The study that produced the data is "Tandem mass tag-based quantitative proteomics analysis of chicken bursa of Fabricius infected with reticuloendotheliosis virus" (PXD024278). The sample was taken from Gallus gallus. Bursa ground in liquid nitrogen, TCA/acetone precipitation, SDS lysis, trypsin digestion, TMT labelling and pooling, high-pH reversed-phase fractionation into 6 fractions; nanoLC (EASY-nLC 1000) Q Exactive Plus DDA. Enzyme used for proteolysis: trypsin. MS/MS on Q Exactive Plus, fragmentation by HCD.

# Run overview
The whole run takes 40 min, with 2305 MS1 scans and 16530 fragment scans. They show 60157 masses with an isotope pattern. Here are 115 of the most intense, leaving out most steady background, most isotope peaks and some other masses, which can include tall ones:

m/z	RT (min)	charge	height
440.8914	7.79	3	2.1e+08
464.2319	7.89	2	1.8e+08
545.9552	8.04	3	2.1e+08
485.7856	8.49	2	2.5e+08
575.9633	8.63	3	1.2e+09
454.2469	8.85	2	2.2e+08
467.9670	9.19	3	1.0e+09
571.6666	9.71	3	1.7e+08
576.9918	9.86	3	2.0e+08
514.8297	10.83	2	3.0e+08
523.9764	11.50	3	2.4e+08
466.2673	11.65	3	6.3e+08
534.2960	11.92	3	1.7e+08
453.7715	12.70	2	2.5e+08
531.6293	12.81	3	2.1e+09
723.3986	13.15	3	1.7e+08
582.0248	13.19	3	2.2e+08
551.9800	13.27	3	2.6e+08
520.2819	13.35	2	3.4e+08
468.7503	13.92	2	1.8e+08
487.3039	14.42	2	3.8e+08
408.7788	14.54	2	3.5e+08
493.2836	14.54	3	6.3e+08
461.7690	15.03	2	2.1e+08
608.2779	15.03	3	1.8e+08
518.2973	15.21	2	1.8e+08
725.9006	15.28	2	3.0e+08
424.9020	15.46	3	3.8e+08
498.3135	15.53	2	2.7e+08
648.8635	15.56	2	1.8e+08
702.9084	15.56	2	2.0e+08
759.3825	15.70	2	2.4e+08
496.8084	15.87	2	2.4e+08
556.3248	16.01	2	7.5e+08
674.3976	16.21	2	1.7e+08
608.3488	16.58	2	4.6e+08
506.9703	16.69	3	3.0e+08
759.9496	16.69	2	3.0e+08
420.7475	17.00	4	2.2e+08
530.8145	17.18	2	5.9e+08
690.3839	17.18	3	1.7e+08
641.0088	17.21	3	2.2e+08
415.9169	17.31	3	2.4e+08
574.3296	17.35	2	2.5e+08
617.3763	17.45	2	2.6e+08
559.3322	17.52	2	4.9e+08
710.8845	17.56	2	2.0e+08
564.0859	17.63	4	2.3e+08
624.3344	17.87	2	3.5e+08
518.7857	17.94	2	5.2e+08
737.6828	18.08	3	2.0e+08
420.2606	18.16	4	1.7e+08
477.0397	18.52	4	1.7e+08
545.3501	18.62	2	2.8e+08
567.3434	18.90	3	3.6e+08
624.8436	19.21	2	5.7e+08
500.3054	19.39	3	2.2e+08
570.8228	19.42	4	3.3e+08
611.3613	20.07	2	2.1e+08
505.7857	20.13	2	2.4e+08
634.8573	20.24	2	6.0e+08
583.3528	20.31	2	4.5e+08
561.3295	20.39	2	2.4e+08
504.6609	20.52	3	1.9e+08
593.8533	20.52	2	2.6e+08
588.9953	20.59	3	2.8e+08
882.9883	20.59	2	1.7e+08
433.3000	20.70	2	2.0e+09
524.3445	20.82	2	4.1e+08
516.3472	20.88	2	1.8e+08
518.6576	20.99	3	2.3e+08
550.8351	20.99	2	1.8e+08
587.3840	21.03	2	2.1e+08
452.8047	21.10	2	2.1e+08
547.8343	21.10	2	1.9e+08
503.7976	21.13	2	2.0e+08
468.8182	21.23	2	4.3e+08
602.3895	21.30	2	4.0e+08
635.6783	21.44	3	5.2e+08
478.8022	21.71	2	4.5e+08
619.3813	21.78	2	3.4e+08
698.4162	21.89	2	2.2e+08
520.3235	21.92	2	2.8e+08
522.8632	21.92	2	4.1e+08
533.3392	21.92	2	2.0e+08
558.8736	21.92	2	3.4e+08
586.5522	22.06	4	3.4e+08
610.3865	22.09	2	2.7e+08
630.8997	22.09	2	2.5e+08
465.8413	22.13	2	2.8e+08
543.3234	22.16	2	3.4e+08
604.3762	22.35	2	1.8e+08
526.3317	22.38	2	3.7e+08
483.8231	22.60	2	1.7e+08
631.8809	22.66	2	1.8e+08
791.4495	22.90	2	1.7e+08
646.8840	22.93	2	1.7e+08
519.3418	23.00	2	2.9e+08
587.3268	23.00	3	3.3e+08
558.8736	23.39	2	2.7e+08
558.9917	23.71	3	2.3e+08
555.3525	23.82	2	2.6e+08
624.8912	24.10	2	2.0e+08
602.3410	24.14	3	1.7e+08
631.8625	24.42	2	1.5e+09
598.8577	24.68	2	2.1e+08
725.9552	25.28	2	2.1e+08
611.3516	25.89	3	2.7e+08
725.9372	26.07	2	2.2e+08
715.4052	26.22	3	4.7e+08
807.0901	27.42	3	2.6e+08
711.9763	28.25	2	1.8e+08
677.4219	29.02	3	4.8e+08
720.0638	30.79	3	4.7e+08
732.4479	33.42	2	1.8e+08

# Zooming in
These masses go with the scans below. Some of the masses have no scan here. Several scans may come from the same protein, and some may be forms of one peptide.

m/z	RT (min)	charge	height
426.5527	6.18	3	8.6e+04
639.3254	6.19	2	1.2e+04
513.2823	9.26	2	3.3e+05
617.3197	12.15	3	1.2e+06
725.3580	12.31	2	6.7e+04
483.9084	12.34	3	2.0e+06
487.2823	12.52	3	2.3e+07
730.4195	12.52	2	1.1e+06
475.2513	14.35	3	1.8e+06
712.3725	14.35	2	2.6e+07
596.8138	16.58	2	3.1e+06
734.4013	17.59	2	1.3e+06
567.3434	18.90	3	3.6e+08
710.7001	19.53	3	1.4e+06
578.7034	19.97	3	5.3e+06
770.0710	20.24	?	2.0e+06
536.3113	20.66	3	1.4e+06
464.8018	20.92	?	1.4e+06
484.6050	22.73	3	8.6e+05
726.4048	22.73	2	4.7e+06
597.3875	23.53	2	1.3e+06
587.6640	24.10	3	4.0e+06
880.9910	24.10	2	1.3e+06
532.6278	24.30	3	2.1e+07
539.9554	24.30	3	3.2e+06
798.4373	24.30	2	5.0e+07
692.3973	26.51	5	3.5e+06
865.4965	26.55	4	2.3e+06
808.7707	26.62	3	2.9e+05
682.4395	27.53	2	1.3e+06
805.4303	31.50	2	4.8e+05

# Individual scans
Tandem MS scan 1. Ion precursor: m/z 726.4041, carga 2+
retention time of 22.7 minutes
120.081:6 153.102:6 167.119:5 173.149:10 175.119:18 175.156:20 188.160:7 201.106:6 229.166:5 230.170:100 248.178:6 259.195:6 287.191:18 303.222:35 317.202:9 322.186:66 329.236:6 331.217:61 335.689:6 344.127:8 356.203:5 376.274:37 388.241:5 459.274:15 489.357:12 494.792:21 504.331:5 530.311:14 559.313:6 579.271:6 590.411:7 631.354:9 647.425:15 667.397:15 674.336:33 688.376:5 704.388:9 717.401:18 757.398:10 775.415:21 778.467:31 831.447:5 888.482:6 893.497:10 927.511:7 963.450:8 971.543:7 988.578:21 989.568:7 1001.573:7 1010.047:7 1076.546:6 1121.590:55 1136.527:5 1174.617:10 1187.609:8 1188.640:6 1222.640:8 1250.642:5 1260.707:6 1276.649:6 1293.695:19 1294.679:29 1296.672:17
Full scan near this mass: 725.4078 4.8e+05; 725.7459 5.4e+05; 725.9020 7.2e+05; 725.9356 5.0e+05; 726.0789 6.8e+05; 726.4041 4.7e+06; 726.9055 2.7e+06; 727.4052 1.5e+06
First choice: (tmt)-TPMDMGTIK(tmt)
Estimated confidence: confident, 99%
Protein: Bromodomain containing 4 (BRD4, A0A8V0XER3)
Marked peaks:
| m/z | ion |
|---|---|
| 230.170 | whole tag |
| 303.222 | a1 |
| 331.217 | b1 |
| 344.127 | internal PMD |
| 376.274 | y1 |
| 489.357 | y2 |
| 559.313 | b3 |
| 590.411 | y3 |
| 647.425 | y4 |
| 674.336 | b4 |
| 717.401 | parent-18(2+) |
| 778.467 | y5 |
| 893.497 | y6 |
| 963.450 | b7 |
| 1076.546 | b8 |
| 1121.590 | y8 |
Likely co-fragmented peptide: (tmt)-SAAATGSLLGEPPK(tmt)DFR/3 at m/z 725.74, with y1 175.119, y2 322.186, b2 388.241, b3 459.274, b4 530.311, b7 775.415, y6 988.578

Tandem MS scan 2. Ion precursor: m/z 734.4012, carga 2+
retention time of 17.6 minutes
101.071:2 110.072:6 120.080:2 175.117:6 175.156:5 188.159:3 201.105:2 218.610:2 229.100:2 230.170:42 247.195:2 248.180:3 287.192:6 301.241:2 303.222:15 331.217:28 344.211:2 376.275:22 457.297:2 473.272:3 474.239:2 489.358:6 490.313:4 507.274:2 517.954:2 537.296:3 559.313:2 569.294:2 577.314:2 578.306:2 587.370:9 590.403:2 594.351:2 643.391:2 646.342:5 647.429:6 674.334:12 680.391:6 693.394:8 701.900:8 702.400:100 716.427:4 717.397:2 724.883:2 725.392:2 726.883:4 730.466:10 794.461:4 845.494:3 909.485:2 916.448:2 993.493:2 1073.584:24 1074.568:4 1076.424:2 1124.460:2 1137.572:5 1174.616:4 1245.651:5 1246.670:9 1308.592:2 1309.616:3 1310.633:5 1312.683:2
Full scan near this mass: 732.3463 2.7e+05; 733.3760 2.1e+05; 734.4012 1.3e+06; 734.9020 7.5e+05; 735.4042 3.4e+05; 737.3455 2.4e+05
Against scan 1, the neutral mass is about 15.99 Da heavier. Shared peaks include scan 1's b1, b3, b4, y1, y2, y3 and y4. Moved by the same mass: that scan's y5 to 794.461, y6 to 909.485, y8 to 1137.572.
First choice: (tmt)-TPMDM(ox)GTIK(tmt)
Estimated confidence: confident, 99%
Protein: Bromodomain containing 4 (BRD4, A0A8V0XER3)
Marked peaks:
| m/z | ion |
|---|---|
| 230.170 | whole tag |
| 303.222 | a1 |
| 331.217 | b1 |
| 376.275 | y1 |
| 489.358 | y2 |
| 537.296 | y8-64(2+) |
| 559.313 | b3 |
| 569.294 | y8(2+) |
| 590.403 | y3 |
| 646.342 | a4 |
| 647.429 | y4 |
| 674.334 | b4 |
| 702.400 | parent-64(2+) |
| 725.392 | parent-18(2+) |
| 730.466 | y5-64 |
| 794.461 | y5 |
| 845.494 | y6-64 |
| 909.485 | y6 |
| 1073.584 | y8-64 |
| 1137.572 | y8 |

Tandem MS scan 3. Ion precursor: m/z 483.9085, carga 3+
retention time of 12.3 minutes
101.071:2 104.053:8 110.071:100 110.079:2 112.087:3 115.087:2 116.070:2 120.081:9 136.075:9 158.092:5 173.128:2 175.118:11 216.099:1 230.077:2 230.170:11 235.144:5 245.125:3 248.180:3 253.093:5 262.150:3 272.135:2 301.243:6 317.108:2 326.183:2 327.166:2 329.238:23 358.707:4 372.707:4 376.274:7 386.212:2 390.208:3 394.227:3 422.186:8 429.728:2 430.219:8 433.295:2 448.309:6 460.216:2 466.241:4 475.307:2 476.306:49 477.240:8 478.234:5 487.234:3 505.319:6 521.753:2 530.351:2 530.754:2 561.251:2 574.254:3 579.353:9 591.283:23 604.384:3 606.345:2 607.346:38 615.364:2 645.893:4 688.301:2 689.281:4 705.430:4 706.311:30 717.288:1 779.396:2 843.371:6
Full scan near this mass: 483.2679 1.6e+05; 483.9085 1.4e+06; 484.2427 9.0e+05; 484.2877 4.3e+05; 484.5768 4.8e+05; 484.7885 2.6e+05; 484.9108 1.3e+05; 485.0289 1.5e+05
First choice: (tmt)-VFMHDNSQSR
Estimated confidence: confident, 99%
Protein: Serine/threonine-protein kinase TOR (MTOR, F1NUX4)
Marked peaks:
| m/z | ion |
|---|---|
| 101.071 | imm(Q) |
| 104.053 | imm(M) |
| 110.071 | imm(H) |
| 112.087 | imm(R-17) |
| 120.081 | imm(F) |
| 158.092 | y1-17 |
| 175.118 | y1 |
| 216.099 | internal SQ |
| 230.077 | internal DN |
| 230.170 | whole tag |
| 245.125 | y2-17 |
| 253.093 | internal HD |
| 262.150 | y2 |
| 301.243 | a1 |
| 317.108 | internal DNS |
| 329.238 | b1 |
| 372.707 | b4(2+) |
| 390.208 | y3 |
| 422.186 | y7(2+) |
| 430.219 | b5(2+) |
| 448.309 | a2 |
| 460.216 | y4-17 |
| 476.306 | b2 |
| 477.240 | y4 |
| 478.234 | parent-17(3+) |
| 521.753 | b7-18(2+) |
| 530.754 | b7(2+) |
| 574.254 | y5-17 |
| 579.353 | a3 |
| 591.283 | y5 |
| 607.346 | b3 |
| 688.301 | y6-18 |
| 689.281 | y6-17 |
| 706.311 | y6 |
| 843.371 | y7 |

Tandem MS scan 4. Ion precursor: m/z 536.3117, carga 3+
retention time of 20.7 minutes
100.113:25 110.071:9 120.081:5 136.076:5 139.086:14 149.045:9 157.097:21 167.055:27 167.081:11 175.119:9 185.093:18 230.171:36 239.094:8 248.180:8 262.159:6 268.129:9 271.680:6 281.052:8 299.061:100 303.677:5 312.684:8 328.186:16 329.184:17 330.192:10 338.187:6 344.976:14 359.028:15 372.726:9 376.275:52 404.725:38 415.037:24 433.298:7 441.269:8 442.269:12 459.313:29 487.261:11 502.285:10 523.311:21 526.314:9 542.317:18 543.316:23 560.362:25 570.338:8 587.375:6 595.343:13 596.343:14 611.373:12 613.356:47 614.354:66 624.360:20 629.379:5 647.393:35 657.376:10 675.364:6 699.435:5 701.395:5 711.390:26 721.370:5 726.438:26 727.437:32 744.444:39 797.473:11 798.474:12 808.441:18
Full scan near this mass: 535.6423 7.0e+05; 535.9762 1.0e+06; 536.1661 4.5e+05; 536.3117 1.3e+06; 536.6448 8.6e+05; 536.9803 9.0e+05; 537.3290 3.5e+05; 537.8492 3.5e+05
First choice: no reliable match

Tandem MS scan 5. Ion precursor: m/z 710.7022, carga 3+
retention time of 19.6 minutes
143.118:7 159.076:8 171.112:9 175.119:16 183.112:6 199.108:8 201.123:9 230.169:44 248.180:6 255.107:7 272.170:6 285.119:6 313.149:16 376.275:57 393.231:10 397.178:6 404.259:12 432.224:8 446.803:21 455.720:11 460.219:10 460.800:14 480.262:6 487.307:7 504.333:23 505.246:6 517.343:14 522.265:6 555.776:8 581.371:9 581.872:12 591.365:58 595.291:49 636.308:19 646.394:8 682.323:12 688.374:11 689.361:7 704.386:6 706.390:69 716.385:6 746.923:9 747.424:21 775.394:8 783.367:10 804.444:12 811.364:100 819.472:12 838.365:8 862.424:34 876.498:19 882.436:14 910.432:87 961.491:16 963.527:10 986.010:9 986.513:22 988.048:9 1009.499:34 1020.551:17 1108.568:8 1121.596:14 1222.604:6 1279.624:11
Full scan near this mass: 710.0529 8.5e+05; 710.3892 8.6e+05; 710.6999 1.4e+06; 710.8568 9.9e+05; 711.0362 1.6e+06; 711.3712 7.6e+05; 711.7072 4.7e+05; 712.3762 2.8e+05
First choice: (tmt)-YSN(deam)SEVVTGSGLDSQK(tmt)
Estimated confidence: confident, 99%
Protein: Cytoplasmic FMR1-interacting protein (CYFIP2, F1NE09)
Marked peaks:
| m/z | ion |
|---|---|
| 143.118 | internal GL-28 |
| 159.076 | internal TG |
| 171.112 | internal GL |
| 183.112 | internal VT-18 |
| 201.123 | internal VT |
| 230.169 | whole tag |
| 376.275 | y1 |
| 393.231 | b1 |
| 480.262 | b2 |
| 487.307 | y2-17 |
| 504.333 | y2 |
| 591.365 | y3 |
| 595.291 | b3 |
| 682.323 | b4 |
| 688.374 | y4-18 |
| 689.361 | y4-17 |
| 706.390 | y4 |
| 783.367 | a5 |
| 811.364 | b5 |
| 819.472 | y5 |
| 876.498 | y6 |
| 882.436 | a6 |
| 910.432 | b6 |
| 963.527 | y7 |
| 1009.499 | b7 |
| 1020.551 | y8 |
| 1121.596 | y9 |

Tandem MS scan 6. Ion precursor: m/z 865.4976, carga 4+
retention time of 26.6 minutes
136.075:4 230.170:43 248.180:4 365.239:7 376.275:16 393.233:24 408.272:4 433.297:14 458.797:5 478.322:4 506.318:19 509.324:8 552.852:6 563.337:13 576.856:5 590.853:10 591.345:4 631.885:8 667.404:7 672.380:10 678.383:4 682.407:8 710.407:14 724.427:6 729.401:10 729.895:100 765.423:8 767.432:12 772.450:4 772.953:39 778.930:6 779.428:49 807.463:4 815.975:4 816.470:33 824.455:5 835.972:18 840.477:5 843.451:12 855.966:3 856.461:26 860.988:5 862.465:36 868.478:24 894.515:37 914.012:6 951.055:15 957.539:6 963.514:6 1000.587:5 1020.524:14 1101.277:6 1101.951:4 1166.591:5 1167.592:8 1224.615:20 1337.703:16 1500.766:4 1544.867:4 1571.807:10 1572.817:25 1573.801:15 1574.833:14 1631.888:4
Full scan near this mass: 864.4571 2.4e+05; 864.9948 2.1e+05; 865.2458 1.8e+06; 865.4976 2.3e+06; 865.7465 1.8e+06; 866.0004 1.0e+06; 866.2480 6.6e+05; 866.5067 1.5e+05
First choice: (tmt)-VK(tmt)ETTYYDVLGVSPNASAEELK(tmt)K(tmt) with an M+1 precursor
Estimated confidence: confident, 99%
Protein: DnaJ homolog subfamily A member 1 (DNAJA1, A0A1L1RZR2)
Marked peaks:
| m/z | ion |
|---|---|
| 136.075 | imm(Y) |
| 230.170 | whole tag |
| 376.275 | y1 |
| 408.272 | b3(2+) |
| 458.797 | b4(2+) |
| 509.324 | b5(2+) |
| 552.852 | y5(2+) |
| 590.853 | b6(2+) |
| 631.885 | y7(2+) |
| 667.404 | y8(2+) |
| 672.380 | b7(2+) |
| 724.427 | y9(2+) |
| 729.895 | b8(2+) |
| 772.953 | y10(2+) |
| 779.428 | b9(2+) |
| 807.463 | y11-18(2+) |
| 816.470 | y11(2+) |
| 835.972 | b10(2+) |
| 855.966 | b11-17(2+) |
| 856.461 | b11-17(2+) isotope |
| 860.988 | parent-17(4+) |
| 894.515 | y13(2+) |
| 914.012 | b12(2+) |
| 951.055 | y14(2+) |
| 957.539 | b13(2+) |
| 1000.587 | y15(2+) |

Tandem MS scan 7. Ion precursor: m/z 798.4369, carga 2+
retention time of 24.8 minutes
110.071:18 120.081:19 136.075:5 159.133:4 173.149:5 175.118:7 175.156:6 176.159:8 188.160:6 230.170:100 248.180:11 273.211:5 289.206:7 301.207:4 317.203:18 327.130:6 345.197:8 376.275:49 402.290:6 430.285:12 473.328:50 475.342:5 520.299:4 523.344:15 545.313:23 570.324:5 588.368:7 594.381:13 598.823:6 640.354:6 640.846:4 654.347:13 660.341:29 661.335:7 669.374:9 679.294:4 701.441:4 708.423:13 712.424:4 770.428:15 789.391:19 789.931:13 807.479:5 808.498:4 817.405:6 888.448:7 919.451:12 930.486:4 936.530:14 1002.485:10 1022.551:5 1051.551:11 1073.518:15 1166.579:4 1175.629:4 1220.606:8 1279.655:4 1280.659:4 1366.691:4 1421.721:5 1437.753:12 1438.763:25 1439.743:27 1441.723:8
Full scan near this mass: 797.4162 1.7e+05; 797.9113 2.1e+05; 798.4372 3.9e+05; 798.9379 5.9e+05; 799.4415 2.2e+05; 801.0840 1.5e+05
First choice: (tmt)-SLDDEVNAFK(tmt)
Estimated confidence: confident, 99%
Protein: Septin (RCJMB04_3d14, Q5ZM42)
Marked peaks:
| m/z | ion |
|---|---|
| 120.081 | imm(F) |
| 230.170 | whole tag |
| 289.206 | a1 |
| 317.203 | b1 |
| 376.275 | y1 |
| 402.290 | a2 |
| 430.285 | b2 |
| 523.344 | y2 |
| 545.313 | b3 |
| 594.381 | y3 |
| 660.341 | b4 |
| 708.423 | y4 |
| 789.391 | b5 |
| 789.931 | parent-17(2+) |
| 807.479 | y5 |
| 888.448 | b6 |
| 936.530 | y6 |
| 1002.485 | b7 |
| 1051.551 | y7 |
| 1073.518 | b8 |
| 1166.579 | y8 |
| 1220.606 | b9 |
| 1279.655 | y9 |
| 1280.659 | y9 isotope |

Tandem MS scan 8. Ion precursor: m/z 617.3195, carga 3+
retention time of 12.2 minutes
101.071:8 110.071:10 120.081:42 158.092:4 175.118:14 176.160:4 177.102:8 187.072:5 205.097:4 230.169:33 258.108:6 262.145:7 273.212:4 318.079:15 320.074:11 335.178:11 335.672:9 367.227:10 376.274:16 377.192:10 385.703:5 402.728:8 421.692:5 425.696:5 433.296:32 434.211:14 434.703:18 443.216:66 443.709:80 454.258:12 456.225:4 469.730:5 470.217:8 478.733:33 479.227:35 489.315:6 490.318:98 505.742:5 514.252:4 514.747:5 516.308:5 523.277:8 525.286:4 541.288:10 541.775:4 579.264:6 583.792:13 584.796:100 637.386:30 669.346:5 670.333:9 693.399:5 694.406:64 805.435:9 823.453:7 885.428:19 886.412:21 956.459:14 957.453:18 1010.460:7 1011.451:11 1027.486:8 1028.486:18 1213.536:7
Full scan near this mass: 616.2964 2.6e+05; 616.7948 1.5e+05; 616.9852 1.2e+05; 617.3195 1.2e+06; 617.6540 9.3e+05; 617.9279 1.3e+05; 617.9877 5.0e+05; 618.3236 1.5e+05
First choice: (tmt)-HSSQTDAAQ(deam)GFGGK(tmt)
Estimated confidence: probable, 85%
Protein: Hematopoietic lineage cell-specific protein (RCJMB04_1b22, Q5ZMV0)
Marked peaks:
| m/z | ion |
|---|---|
| 101.071 | imm(Q) |
| 110.071 | imm(H) |
| 120.081 | imm(F) |
| 177.102 | internal GF-28 |
| 187.072 | internal DA |
| 205.097 | internal GF |
| 230.169 | whole tag |
| 258.108 | internal DAA |
| 262.145 | b3-18(2+) |
| 335.178 | b4(2+) |
| 367.227 | b1 |
| 376.274 | y1 |
| 377.192 | b5-17(2+) |
| 385.703 | b5(2+) |
| 433.296 | y2 |
| 434.211 | b6-18(2+) |
| 434.703 | b6-17(2+) |
| 443.216 | b6(2+) |
| 454.258 | b2 |
| 469.730 | b7-18(2+) |
| 470.217 | b7-17(2+) |
| 478.733 | b7(2+) |
| 490.318 | y3 |
| 505.742 | b8-17(2+) |
| 514.252 | b8(2+) |
| 523.277 | b3-18 |
| 541.288 | b3 |
| 637.386 | y4 |
| 669.346 | b4 |
| 694.406 | y5 |
| 823.453 | y6 |
| 885.428 | b6 |
| 956.459 | b7 |
| 1010.460 | b8-17 |
| 1027.486 | b8 |

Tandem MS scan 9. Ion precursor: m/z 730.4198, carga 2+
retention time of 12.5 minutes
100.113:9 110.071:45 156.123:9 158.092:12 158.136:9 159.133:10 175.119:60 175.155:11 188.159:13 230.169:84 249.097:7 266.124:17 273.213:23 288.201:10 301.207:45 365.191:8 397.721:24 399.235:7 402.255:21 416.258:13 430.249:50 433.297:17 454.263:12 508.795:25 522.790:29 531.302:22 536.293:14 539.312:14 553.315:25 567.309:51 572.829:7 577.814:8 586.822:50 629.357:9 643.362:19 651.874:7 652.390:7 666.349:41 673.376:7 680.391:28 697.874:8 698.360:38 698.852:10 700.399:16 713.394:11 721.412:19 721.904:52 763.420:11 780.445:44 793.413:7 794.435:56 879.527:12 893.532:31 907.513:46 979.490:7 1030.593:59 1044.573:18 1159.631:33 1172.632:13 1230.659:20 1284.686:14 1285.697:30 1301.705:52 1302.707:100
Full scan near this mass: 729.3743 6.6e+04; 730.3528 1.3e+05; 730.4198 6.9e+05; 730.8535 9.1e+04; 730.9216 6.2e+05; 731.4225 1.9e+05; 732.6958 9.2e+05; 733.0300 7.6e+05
First choice: (tmt)-AEHINIHQLR
Estimated confidence: confident, 99%
Protein: Hematopoietic lineage cell-specific protein (RCJMB04_1b22, Q5ZMV0)
Marked peaks:
| m/z | ion |
|---|---|
| 110.071 | imm(H) |
| 158.092 | y1-17 |
| 175.119 | y1 |
| 230.169 | whole tag |
| 266.124 | internal HQ |
| 273.213 | a1 |
| 288.201 | y2 |
| 301.207 | b1 |
| 365.191 | internal HIN |
| 397.721 | b5(2+) |
| 399.235 | y3-17 |
| 402.255 | a2 |
| 416.258 | y3 |
| 430.249 | b2 |
| 454.263 | b6(2+) |
| 522.790 | b7(2+) |
| 536.293 | y4-17 |
| 539.312 | a3 |
| 553.315 | y4 |
| 567.309 | b3 |
| 577.814 | b8-18(2+) |
| 586.822 | b8(2+) |
| 643.362 | b9(2+) |
| 680.391 | b4 |
| 721.412 | parent-18(2+) |
| 721.904 | parent-17(2+) |
| 763.420 | y6-17 |
| 780.445 | y6 |
| 794.435 | b5 |
| 879.527 | a6 |
| 893.532 | y7 |
| 907.513 | b6 |
| 1030.593 | y8 |
| 1044.573 | b7 |
| 1159.631 | y9 |
| 1172.632 | b8 |

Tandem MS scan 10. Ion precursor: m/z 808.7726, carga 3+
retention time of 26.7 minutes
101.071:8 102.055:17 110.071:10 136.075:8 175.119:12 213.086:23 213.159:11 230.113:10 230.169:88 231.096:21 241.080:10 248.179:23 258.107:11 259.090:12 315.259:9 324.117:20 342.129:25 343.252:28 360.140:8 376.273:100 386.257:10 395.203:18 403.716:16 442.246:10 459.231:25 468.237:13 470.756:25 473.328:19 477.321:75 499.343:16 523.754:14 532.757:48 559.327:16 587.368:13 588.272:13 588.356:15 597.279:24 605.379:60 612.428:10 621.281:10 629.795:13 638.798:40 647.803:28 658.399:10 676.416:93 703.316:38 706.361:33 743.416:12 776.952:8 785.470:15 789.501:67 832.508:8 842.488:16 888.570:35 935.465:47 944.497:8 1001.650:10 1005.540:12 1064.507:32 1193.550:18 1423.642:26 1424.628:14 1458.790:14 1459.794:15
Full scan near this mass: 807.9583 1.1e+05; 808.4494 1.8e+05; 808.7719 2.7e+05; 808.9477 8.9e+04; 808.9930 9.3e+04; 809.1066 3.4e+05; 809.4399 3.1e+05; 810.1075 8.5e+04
First choice: (tmt)-ISEM(ox)TQEETEIVIAQTK(tmt)
Estimated confidence: confident, 99%
Protein: Bromodomain containing 4 (BRD4, A0A8V0XER3)
Marked peaks:
| m/z | ion |
|---|---|
| 101.071 | imm(Q) |
| 102.055 | imm(E) |
| 213.086 | internal ET-18 |
| 213.159 | internal IV |
| 230.113 | internal TQ |
| 230.169 | whole tag |
| 231.096 | internal ET |
| 241.080 | internal EE-18 |
| 258.107 | internal QE |
| 259.090 | internal EE |
| 315.259 | a1 |
| 342.129 | internal EET-18 |
| 343.252 | b1 |
| 360.140 | internal EET |
| 376.273 | y1 |
| 477.321 | y2 |
| 559.327 | b3 |
| 587.368 | y3-18 |
| 588.356 | y3-17 |
| 605.379 | y3 |
| 658.399 | y4-18 |
| 676.416 | y4 |
| 706.361 | b4 |
| 789.501 | y5 |
| 888.570 | y6 |
| 935.465 | b6 |
| 1001.650 | y7 |
| 1064.507 | b7 |
| 1193.550 | b8 |
| 1423.642 | b10 |

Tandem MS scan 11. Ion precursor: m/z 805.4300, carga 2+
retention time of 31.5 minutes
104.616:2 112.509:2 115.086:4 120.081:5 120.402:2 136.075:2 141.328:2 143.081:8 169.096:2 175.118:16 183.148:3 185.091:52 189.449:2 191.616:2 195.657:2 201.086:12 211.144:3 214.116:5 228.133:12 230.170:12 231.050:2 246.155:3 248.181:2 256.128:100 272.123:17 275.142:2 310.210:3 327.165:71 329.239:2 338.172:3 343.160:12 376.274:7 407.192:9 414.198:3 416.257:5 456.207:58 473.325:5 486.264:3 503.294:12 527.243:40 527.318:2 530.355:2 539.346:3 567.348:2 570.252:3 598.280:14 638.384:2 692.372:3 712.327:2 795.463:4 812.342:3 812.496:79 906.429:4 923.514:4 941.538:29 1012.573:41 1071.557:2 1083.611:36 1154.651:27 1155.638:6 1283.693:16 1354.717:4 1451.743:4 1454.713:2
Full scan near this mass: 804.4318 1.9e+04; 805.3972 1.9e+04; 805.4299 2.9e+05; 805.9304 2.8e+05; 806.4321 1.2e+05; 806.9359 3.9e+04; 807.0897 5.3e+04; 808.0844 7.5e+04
First choice: (ac)-AAAAEAAAEPLVSGLAR
Estimated confidence: confident, 99%
Protein: Serine/threonine-protein kinase 11-interacting protein (STK11IP, Q5F479)
Marked peaks:
| m/z | ion |
|---|---|
| 115.086 | internal AA-28 |
| 143.081 | internal AA |
| 175.118 | y1 |
| 183.148 | internal PL-28 |
| 185.091 | b2 |
| 201.086 | internal AE |
| 211.144 | internal PL |
| 214.116 | internal AAA |
| 228.133 | a3 |
| 246.155 | y2 |
| 256.128 | b3 |
| 272.123 | internal AAE |
| 310.210 | internal PLV |
| 327.165 | b4 |
| 343.160 | internal AAAE |
| 416.257 | y4 |
| 456.207 | b5 |
| 486.264 | y5-17 |
| 503.294 | y5 |
| 527.243 | b6 |
| 567.348 | internal PLVSGL |
| 598.280 | b7 |
| 795.463 | y8-17 |
| 812.496 | y8 |
| 941.538 | y9 |
| 1012.573 | y10 |
| 1083.611 | y11 |
| 1154.651 | y12 |
| 1283.693 | y13 |
| 1354.717 | y14 |

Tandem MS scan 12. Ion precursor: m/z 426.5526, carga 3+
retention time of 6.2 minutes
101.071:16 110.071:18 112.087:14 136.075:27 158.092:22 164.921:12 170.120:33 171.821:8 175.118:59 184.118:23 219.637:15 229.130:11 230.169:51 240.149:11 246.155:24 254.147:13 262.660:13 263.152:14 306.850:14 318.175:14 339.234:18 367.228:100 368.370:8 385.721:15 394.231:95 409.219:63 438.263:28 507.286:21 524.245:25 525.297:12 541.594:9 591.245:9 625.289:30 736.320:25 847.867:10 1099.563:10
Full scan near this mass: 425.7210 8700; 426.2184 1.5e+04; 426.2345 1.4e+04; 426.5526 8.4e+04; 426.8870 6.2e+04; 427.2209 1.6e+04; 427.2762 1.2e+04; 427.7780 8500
First choice: (tmt)-HASQTDYAR
Estimated confidence: confident, 99%
Protein: Hematopoietic lineage cell-specific protein (RCJMB04_1b22, Q5ZMV0)
Marked peaks:
| m/z | ion |
|---|---|
| 101.071 | imm(Q) |
| 110.071 | imm(H) |
| 112.087 | imm(R-17) |
| 136.075 | imm(Y) |
| 158.092 | y1-17 |
| 175.118 | y1 |
| 184.118 | b1(2+) |
| 219.637 | b2(2+) |
| 229.130 | y2-17 |
| 230.169 | whole tag |
| 246.155 | y2 |
| 254.147 | b3-18(2+) |
| 263.152 | b3(2+) |
| 318.175 | b4-18(2+) |
| 339.234 | a1 |
| 367.228 | b1 |
| 409.219 | y3 |
| 438.263 | b2 |
| 507.286 | b3-18 |
| 524.245 | y4 |
| 525.297 | b3 |
| 625.289 | y5 |
| 736.320 | y6-17 |

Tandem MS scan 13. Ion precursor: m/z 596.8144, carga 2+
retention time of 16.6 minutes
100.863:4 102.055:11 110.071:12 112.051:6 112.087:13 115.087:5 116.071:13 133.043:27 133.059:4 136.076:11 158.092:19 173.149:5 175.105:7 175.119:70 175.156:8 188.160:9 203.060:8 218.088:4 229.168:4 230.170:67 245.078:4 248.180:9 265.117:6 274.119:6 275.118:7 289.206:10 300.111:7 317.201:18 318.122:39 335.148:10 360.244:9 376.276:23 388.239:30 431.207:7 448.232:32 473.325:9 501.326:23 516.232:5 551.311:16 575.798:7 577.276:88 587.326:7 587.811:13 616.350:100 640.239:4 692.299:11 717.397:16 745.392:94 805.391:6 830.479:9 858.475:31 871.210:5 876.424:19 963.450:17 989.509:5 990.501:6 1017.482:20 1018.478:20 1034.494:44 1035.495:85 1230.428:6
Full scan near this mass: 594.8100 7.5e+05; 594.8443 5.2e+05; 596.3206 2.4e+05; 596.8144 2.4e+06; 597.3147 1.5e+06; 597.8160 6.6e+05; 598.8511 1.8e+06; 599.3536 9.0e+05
First choice: (tmt)-SAIDELC(cam)R
Estimated confidence: confident, 99%
Protein: RING-type E3 ubiquitin transferase (LOC121106446, A0A8V0ZI20)
Marked peaks:
| m/z | ion |
|---|---|
| 102.055 | imm(E) |
| 112.087 | imm(R-17) |
| 133.043 | imm(C(cam)) |
| 158.092 | y1-17 |
| 175.119 | y1 |
| 230.170 | whole tag |
| 245.078 | internal DE |
| 274.119 | internal LC(cam) |
| 289.206 | a1 |
| 317.201 | b1 |
| 318.122 | y2-17 |
| 335.148 | y2 |
| 360.244 | a2 |
| 388.239 | b2 |
| 431.207 | y3-17 |
| 448.232 | y3 |
| 473.325 | a3 |
| 501.326 | b3 |
| 577.276 | y4 |
| 587.811 | parent-18(2+) |
| 616.350 | b4 |
| 692.299 | y5 |
| 717.397 | a5 |
| 745.392 | b5 |
| 805.391 | y6 |
| 830.479 | a6 |
| 858.475 | b6 |
| 876.424 | y7 |

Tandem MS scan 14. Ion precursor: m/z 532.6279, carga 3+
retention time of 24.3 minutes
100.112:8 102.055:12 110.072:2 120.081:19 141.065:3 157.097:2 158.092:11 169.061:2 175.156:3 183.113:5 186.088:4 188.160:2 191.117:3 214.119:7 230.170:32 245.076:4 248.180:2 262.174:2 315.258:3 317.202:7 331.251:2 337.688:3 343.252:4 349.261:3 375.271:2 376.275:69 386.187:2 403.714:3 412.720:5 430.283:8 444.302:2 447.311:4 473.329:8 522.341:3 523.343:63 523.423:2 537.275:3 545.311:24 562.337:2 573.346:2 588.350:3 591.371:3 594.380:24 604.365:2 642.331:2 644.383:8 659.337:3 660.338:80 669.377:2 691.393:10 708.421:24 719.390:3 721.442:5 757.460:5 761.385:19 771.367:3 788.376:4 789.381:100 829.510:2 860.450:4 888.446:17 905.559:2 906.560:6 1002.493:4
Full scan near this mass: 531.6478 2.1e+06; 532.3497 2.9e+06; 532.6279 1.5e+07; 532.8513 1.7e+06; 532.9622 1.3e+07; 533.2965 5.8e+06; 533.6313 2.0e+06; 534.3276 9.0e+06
Same neutral mass as scan 7, at another charge. Shared peaks include that scan's b4, b5, b6, b7, y1, y2, y3 and y4.
First choice: (tmt)-SLDDEVNAFK(tmt)
Estimated confidence: confident, 99%
Protein: Septin (RCJMB04_3d14, Q5ZM42)
Marked peaks:
| m/z | ion |
|---|---|
| 102.055 | imm(E) |
| 120.081 | imm(F) |
| 158.092 | internal NA-28 |
| 186.088 | internal NA |
| 214.119 | internal VN |
| 230.170 | whole tag |
| 245.076 | internal DE |
| 262.174 | y2(2+) |
| 317.202 | b1 |
| 376.275 | y1 |
| 430.283 | b2 |
| 523.343 | y2 |
| 545.311 | b3 |
| 594.380 | y3 |
| 642.331 | b4-18 |
| 660.338 | b4 |
| 691.393 | y4-17 |
| 708.421 | y4 |
| 761.385 | a5 |
| 771.367 | b5-18 |
| 789.381 | b5 |
| 860.450 | a6 |
| 888.446 | b6 |
| 1002.493 | b7 |

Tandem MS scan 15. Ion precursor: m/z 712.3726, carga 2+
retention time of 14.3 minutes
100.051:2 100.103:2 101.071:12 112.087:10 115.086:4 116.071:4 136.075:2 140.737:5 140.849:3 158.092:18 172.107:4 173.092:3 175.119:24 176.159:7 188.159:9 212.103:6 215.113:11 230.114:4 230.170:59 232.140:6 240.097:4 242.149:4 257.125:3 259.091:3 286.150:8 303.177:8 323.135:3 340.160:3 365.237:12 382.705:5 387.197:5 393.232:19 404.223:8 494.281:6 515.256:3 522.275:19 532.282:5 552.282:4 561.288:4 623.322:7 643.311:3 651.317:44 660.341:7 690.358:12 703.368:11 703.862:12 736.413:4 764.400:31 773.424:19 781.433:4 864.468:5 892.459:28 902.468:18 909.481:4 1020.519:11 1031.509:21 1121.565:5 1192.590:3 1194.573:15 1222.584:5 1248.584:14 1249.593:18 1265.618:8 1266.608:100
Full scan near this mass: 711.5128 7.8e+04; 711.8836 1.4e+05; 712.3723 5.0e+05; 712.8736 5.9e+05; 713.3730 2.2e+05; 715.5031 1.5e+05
First choice: (tmt)-YEELQQTAGR
Estimated confidence: confident, 99%
Protein: Keratin, type II cytoskeletal 5 (KRT5, P13647, Homo sapiens) (or a close relative), a common contaminant
Marked peaks:
| m/z | ion |
|---|---|
| 101.071 | imm(Q) |
| 112.087 | imm(R-17) |
| 136.075 | imm(Y) |
| 158.092 | y1-17 |
| 173.092 | internal TA |
| 175.119 | y1 |
| 212.103 | internal QT-18 |
| 215.113 | y2-17 |
| 230.114 | internal QT |
| 230.170 | whole tag |
| 232.140 | y2 |
| 242.149 | internal LQ |
| 257.125 | internal QQ |
| 259.091 | internal EE |
| 286.150 | y3-17 |
| 303.177 | y3 |
| 365.237 | a1 |
| 387.197 | y4-17 |
| 393.232 | b1 |
| 404.223 | y4 |
| 494.281 | a2 |
| 515.256 | y5-17 |
| 522.275 | b2 |
| 532.282 | y5 |
| 623.322 | a3 |
| 643.311 | y6-17 |
| 651.317 | b3 |
| 660.341 | y6 |
| 703.368 | parent-18(2+) |
| 703.862 | parent-17(2+) |
| 764.400 | b4 |
| 773.424 | y7 |
| 864.468 | a5 |
| 892.459 | b5 |
| 902.468 | y8 |
| 1020.519 | b6 |
| 1031.509 | y9 |
| 1121.565 | b7 |

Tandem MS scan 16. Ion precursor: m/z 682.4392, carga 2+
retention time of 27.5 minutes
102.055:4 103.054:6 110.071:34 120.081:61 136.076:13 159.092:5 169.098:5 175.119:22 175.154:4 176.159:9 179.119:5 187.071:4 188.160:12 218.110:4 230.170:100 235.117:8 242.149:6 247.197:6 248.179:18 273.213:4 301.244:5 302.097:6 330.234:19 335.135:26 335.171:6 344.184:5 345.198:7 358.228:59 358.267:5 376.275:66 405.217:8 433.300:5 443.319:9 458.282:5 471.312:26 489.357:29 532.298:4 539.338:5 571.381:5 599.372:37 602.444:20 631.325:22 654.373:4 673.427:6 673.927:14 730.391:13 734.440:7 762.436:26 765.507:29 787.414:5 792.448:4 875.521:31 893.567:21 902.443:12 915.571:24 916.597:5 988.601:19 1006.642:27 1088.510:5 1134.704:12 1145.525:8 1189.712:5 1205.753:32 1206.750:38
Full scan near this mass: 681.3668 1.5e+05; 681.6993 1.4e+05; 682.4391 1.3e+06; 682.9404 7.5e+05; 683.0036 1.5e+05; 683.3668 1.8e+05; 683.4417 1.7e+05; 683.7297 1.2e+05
First choice: (tmt)-QLQYLLK(tmt)
Estimated confidence: confident, 99%
Protein: Bromodomain containing 4 (BRD4, A0A8V0XER3)
Marked peaks:
| m/z | ion |
|---|---|
| 136.076 | imm(Y) |
| 230.170 | whole tag |
| 242.149 | internal LQ |
| 330.234 | a1 |
| 358.228 | b1 |
| 358.267 | y1-18 |
| 376.275 | y1 |
| 443.319 | a2 |
| 471.312 | b2 |
| 489.357 | y2 |
| 571.381 | a3 |
| 599.372 | b3 |
| 602.444 | y3 |
| 673.427 | parent-18(2+) |
| 673.927 | parent-17(2+) |
| 734.440 | a4 |
| 762.436 | b4 |
| 765.507 | y4 |
| 875.521 | b5 |
| 893.567 | y5 |
| 988.601 | b6 |
| 1006.642 | y6 |

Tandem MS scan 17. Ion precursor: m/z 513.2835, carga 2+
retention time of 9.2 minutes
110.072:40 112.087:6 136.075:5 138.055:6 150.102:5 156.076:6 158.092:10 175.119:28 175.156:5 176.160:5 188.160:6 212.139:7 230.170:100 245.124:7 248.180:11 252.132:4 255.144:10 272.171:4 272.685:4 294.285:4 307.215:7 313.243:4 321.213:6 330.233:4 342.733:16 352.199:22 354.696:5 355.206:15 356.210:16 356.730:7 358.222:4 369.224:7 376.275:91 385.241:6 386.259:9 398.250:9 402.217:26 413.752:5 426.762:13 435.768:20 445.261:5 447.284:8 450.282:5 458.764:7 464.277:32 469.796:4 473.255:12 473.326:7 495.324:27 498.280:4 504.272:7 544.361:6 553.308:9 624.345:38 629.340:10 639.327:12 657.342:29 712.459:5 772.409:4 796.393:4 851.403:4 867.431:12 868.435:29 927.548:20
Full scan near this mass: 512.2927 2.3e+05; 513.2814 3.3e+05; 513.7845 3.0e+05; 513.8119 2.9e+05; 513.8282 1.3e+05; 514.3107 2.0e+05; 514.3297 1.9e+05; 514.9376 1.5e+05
First choice: (tmt)-GDAPSPPR
Estimated confidence: confident, 99%
Protein: Sodium/potassium-transporting ATPase subunit alpha (ATP1A1, A0A8V1A740)
Marked peaks:
| m/z | ion |
|---|---|
| 112.087 | imm(R-17) |
| 158.092 | y1-17 |
| 175.119 | y1 |
| 230.170 | whole tag |
| 255.144 | y2-17 |
| 272.171 | y2 |
| 352.199 | y3-17 |
| 369.224 | y3 |
| 402.217 | b2 |
| 445.261 | a3 |
| 473.255 | b3 |
| 504.272 | parent-18(2+) |
| 553.308 | y5 |
| 624.345 | y6 |
| 629.340 | a5 |
| 639.327 | b5-18 |
| 657.342 | b5 |

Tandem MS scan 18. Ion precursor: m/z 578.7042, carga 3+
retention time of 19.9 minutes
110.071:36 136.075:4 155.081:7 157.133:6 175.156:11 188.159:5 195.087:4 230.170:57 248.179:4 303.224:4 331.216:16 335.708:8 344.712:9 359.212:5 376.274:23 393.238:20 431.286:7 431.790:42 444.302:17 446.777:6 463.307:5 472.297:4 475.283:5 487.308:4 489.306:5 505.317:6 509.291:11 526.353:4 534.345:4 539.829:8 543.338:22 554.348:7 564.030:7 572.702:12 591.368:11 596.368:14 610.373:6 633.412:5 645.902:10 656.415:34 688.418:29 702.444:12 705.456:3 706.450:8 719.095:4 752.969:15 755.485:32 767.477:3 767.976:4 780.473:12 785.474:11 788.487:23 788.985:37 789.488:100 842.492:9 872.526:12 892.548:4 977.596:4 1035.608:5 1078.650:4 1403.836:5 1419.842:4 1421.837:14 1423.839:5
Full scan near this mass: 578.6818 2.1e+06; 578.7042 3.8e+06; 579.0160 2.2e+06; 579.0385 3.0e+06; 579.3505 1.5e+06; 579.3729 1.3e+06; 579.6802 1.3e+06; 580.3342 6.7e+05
First choice: (tmt)-SLLLTDK(tmt)EK(tmt)
Estimated confidence: confident, 99%
Protein: Ryanodine receptor 2 (RYR2, A0A8V0Y8K1)
Marked peaks:
| m/z | ion |
|---|---|
| 230.170 | whole tag |
| 376.274 | y1 |
| 431.790 | y3(2+) |
| 487.308 | y2-18 |
| 489.306 | y4(2+) |
| 505.317 | y2 |
| 539.829 | y5(2+) |
| 572.702 | parent-18(3+) |
| 596.368 | y6(2+) |
| 872.526 | b6 |
| 977.596 | y4 |
| 1078.650 | y5 |

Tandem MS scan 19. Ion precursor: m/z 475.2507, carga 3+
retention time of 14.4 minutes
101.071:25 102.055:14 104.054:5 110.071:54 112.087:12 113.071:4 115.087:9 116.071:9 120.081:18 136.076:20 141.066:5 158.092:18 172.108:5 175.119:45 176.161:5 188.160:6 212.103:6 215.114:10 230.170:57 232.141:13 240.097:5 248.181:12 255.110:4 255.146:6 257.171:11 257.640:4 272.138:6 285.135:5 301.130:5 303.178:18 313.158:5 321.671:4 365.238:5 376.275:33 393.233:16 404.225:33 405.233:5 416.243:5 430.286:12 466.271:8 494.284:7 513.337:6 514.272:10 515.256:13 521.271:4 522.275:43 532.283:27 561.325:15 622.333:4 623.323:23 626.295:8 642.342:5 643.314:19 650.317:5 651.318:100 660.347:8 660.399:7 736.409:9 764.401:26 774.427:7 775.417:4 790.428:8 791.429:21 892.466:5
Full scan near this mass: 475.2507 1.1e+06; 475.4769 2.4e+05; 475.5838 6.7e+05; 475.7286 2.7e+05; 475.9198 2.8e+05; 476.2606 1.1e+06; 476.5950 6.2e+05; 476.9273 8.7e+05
Same neutral mass as scan 15, in a different charge state and at about the same time. Recurring here: that scan's b4, b5, y1, y2, y3, y4, y5 and y6.
First choice: (tmt)-YEELQQTAGR
Estimated confidence: confident, 99%
Protein: Keratin, type II cytoskeletal 5 (KRT5, P13647, Homo sapiens) (or a close relative), a common contaminant
Marked peaks:
| m/z | ion |
|---|---|
| 101.071 | imm(Q) |
| 102.055 | imm(E) |
| 112.087 | imm(R-17) |
| 136.076 | imm(Y) |
| 158.092 | y1-17 |
| 175.119 | y1 |
| 215.114 | y2-17 |
| 230.170 | whole tag |
| 232.141 | y2 |
| 257.640 | y5-18(2+) |
| 303.178 | y3 |
| 321.671 | y6-18(2+) |
| 365.238 | a1 |
| 393.233 | b1 |
| 404.225 | y4 |
| 494.284 | a2 |
| 514.272 | y5-18 |
| 515.256 | y5-17 |
| 522.275 | b2 |
| 532.283 | y5 |
| 623.323 | a3 |
| 643.314 | y6-17 |
| 651.318 | b3 |
| 660.347 | y6 |
| 736.409 | a4 |
| 764.401 | b4 |
| 892.466 | b5 |

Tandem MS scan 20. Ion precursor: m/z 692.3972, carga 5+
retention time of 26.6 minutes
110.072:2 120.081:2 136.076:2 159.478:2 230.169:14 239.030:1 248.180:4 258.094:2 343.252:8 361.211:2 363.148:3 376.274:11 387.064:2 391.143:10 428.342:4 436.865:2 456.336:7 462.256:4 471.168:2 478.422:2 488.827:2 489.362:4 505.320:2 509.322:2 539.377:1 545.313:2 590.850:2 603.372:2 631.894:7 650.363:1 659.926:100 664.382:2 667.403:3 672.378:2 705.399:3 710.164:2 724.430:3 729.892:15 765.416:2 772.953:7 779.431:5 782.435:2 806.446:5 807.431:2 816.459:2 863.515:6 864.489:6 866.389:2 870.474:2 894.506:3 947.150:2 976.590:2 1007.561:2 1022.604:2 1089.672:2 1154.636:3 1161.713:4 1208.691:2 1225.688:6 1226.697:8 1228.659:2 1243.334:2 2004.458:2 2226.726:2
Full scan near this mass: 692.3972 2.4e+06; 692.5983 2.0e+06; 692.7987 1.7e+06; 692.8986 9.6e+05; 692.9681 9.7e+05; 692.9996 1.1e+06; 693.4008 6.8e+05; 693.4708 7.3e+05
First choice: (tmt)-VK(tmt)ETTYYDVLGVSPNASAEELK(tmt)K(tmt)
Estimated confidence: confident, 99%
Protein: DnaJ homolog subfamily A member 1 (DNAJA1, A0A1L1RZR2)
Marked peaks:
| m/z | ion |
|---|---|
| 136.076 | imm(Y) |
| 230.169 | whole tag |
| 376.274 | y1 |
| 509.322 | b5(2+) |
| 590.850 | b6(2+) |
| 631.894 | y7(2+) |
| 667.403 | y8(2+) |
| 672.378 | b7(2+) |
| 724.430 | y9(2+) |
| 729.892 | b8(2+) |
| 772.953 | y10(2+) |
| 779.431 | b9(2+) |
| 816.459 | y11(2+) |
| 864.489 | b11(2+) |
| 894.506 | y13(2+) |

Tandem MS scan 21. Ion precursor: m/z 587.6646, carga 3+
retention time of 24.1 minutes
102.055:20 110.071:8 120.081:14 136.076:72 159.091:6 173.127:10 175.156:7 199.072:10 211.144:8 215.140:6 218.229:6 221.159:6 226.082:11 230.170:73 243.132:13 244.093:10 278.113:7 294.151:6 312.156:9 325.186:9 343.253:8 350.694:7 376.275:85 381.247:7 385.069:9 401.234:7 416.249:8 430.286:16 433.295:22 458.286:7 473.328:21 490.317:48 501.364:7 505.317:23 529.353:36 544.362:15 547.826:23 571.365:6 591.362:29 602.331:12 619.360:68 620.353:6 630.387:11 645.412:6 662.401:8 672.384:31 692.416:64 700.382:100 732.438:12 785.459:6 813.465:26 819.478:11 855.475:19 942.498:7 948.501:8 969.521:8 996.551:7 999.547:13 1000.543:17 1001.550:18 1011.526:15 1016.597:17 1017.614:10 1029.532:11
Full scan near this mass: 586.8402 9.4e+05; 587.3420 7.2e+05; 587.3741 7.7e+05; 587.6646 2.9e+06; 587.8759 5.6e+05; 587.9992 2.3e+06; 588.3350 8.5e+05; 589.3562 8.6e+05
First choice: (tmt)-GNEGILESINEK(tmt)
Estimated confidence: confident, 99%
Protein: DNA/RNA-binding protein KIN17 (KIN, A0A8V0XK22)
Marked peaks:
| m/z | ion |
|---|---|
| 102.055 | imm(E) |
| 230.170 | whole tag |
| 376.275 | y1 |
| 401.234 | b2 |
| 505.317 | y2 |
| 602.331 | y3-17 |
| 619.360 | y3 |
| 672.384 | a5 |
| 700.382 | b5 |
| 732.438 | y4 |
| 813.465 | b6 |
| 819.478 | y5 |
| 942.498 | b7 |
| 1001.550 | a8 |
| 1011.526 | b8-18 |
| 1029.532 | b8 |

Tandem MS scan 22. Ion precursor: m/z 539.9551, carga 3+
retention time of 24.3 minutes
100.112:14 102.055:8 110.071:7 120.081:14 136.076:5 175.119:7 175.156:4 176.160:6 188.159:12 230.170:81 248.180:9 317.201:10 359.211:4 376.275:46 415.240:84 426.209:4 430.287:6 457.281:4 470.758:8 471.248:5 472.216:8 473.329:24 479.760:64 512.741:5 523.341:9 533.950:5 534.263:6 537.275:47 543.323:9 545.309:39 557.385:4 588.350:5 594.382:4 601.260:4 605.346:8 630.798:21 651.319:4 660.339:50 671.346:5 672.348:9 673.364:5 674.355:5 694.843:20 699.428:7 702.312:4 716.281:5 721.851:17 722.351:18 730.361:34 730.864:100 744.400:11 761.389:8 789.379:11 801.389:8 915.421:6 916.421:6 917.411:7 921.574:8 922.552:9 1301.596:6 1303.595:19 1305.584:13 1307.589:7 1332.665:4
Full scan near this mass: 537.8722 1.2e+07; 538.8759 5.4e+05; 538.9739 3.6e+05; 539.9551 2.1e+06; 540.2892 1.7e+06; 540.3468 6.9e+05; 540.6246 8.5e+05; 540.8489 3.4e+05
First choice: no confident match

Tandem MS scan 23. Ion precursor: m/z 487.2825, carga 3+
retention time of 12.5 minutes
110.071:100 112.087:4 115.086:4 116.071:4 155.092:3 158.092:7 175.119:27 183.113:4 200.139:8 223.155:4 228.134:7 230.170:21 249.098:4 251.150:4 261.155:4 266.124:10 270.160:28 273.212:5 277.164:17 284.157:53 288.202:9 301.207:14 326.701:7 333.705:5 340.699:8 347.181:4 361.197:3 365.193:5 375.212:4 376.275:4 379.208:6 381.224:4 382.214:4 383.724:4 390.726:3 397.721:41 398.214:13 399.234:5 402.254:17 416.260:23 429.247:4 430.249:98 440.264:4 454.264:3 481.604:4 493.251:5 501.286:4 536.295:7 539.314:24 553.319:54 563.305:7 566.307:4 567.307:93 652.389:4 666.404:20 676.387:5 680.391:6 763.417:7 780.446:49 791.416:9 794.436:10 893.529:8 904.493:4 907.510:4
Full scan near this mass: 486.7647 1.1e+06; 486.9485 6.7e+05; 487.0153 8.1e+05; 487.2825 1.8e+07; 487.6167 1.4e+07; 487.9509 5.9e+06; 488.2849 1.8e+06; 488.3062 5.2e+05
The same neutral mass as scan 9, in a different charge state and at about the same time. The peaks in common include that scan's b6, b6(2+), y1, y2, y3, y4, y6 and y7.
First choice: (tmt)-AEHINIHQLR
Estimated confidence: confident, 99%
Protein: Hematopoietic lineage cell-specific protein (RCJMB04_1b22, Q5ZMV0)
Marked peaks:
| m/z | ion |
|---|---|
| 110.071 | imm(H) |
| 112.087 | imm(R-17) |
| 158.092 | y1-17 |
| 175.119 | y1 |
| 200.139 | internal IN-28 |
| 223.155 | internal HI-28 |
| 228.134 | internal IN |
| 230.170 | whole tag |
| 251.150 | internal HI |
| 266.124 | internal HQ |
| 273.212 | a1 |
| 277.164 | y4(2+) |
| 284.157 | b3(2+) |
| 288.202 | y2 |
| 301.207 | b1 |
| 333.705 | y5(2+) |
| 340.699 | b4(2+) |
| 365.193 | internal HIN |
| 379.208 | internal IHQ |
| 382.214 | y6-17(2+) |
| 390.726 | y6(2+) |
| 397.721 | b5(2+) |
| 399.234 | y3-17 |
| 402.254 | a2 |
| 416.260 | y3 |
| 430.249 | b2 |
| 454.264 | b6(2+) |
| 481.604 | parent-17(3+) |
| 493.251 | internal NIHQ |
| 536.295 | y4-17 |
| 539.314 | a3 |
| 553.319 | y4 |
| 567.307 | b3 |
| 666.404 | y5 |
| 680.391 | b4 |
| 763.417 | y6-17 |
| 780.446 | y6 |
| 794.436 | b5 |
| 893.529 | y7 |
| 907.510 | b6 |

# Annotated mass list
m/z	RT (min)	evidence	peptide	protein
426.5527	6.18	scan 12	(tmt)-HASQTDYAR	Hematopoietic lineage cell-specific protein (Q5ZMV0)
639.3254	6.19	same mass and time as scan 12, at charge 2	(tmt)-HASQTDYAR	Hematopoietic lineage cell-specific protein (Q5ZMV0)
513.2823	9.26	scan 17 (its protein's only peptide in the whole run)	(tmt)-GDAPSPPR	ATP1A1 (rests on one peptide)
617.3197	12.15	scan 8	(tmt)-HSSQTDAAQ(deam)GFGGK(tmt)	Hematopoietic lineage cell-specific protein (Q5ZMV0)
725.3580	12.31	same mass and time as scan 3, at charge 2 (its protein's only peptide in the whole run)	(tmt)-VFMHDNSQSR	MTOR (rests on one peptide)
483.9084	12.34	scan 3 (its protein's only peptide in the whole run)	(tmt)-VFMHDNSQSR	MTOR (rests on one peptide)
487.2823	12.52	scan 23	(tmt)-AEHINIHQLR	Hematopoietic lineage cell-specific protein (Q5ZMV0)
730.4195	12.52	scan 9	(tmt)-AEHINIHQLR	Hematopoietic lineage cell-specific protein (Q5ZMV0)
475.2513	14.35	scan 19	(tmt)-YEELQQTAGR	KRT5 of Homo sapiens (or a close relative), a contaminant
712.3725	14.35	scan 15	(tmt)-YEELQQTAGR	KRT5 of Homo sapiens (or a close relative), a contaminant
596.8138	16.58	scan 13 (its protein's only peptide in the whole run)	(tmt)-SAIDELC(cam)R	RING-type E3 ubiquitin transferase (A0A8V0ZI20) (rests on one peptide)
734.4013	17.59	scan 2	(tmt)-TPMDM(ox)GTIK(tmt)	BRD4
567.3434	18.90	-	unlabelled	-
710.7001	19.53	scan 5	(tmt)-YSN(deam)SEVVTGSGLDSQK(tmt)	CYFIP2
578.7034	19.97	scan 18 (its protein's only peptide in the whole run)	(tmt)-SLLLTDK(tmt)EK(tmt)	RYR2 (rests on one peptide)
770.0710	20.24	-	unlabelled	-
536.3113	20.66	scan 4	unlabelled	-
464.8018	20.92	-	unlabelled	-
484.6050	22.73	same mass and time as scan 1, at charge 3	(tmt)-TPMDMGTIK(tmt)	BRD4
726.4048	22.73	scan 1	(tmt)-TPMDMGTIK(tmt)	BRD4
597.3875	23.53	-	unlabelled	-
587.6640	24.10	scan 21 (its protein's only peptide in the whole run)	(tmt)-GNEGILESINEK(tmt)	KIN (rests on one peptide)
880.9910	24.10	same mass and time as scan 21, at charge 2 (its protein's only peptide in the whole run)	(tmt)-GNEGILESINEK(tmt)	KIN (rests on one peptide)
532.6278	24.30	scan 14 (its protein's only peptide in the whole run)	(tmt)-SLDDEVNAFK(tmt)	Septin (Q5ZM42) (rests on one peptide)
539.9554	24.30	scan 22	unlabelled	-
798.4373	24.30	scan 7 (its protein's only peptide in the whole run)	(tmt)-SLDDEVNAFK(tmt)	Septin (Q5ZM42) (rests on one peptide)
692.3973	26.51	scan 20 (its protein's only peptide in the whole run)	(tmt)-VK(tmt)ETTYYDVLGVSPNASAEELK(tmt)K(tmt)	DNAJA1 (rests on one peptide)
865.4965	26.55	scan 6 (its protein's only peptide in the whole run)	(tmt)-VK(tmt)ETTYYDVLGVSPNASAEELK(tmt)K(tmt) with an M+1 precursor	DNAJA1 (rests on one peptide)
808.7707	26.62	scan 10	(tmt)-ISEM(ox)TQEETEIVIAQTK(tmt)	BRD4
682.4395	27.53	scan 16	(tmt)-QLQYLLK(tmt)	BRD4
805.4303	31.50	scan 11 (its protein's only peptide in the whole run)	(ac)-AAAAEAAAEPLVSGLAR	STK11IP (rests on one peptide)

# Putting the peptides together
- Scans 1, 2, 10 and 16: 3 peptides of Bromodomain containing 4 (BRD4, A0A8V0XER3). These scans cover residues 80-86, 121-129 and 179-195 of its 1378 residues.
- Scans 8, 9, 12 and 23: 3 peptides of Hematopoietic lineage cell-specific protein (RCJMB04_1b22, Q5ZMV0). These scans cover residues 49-58, 110-123 and 221-229 of its 515 residues.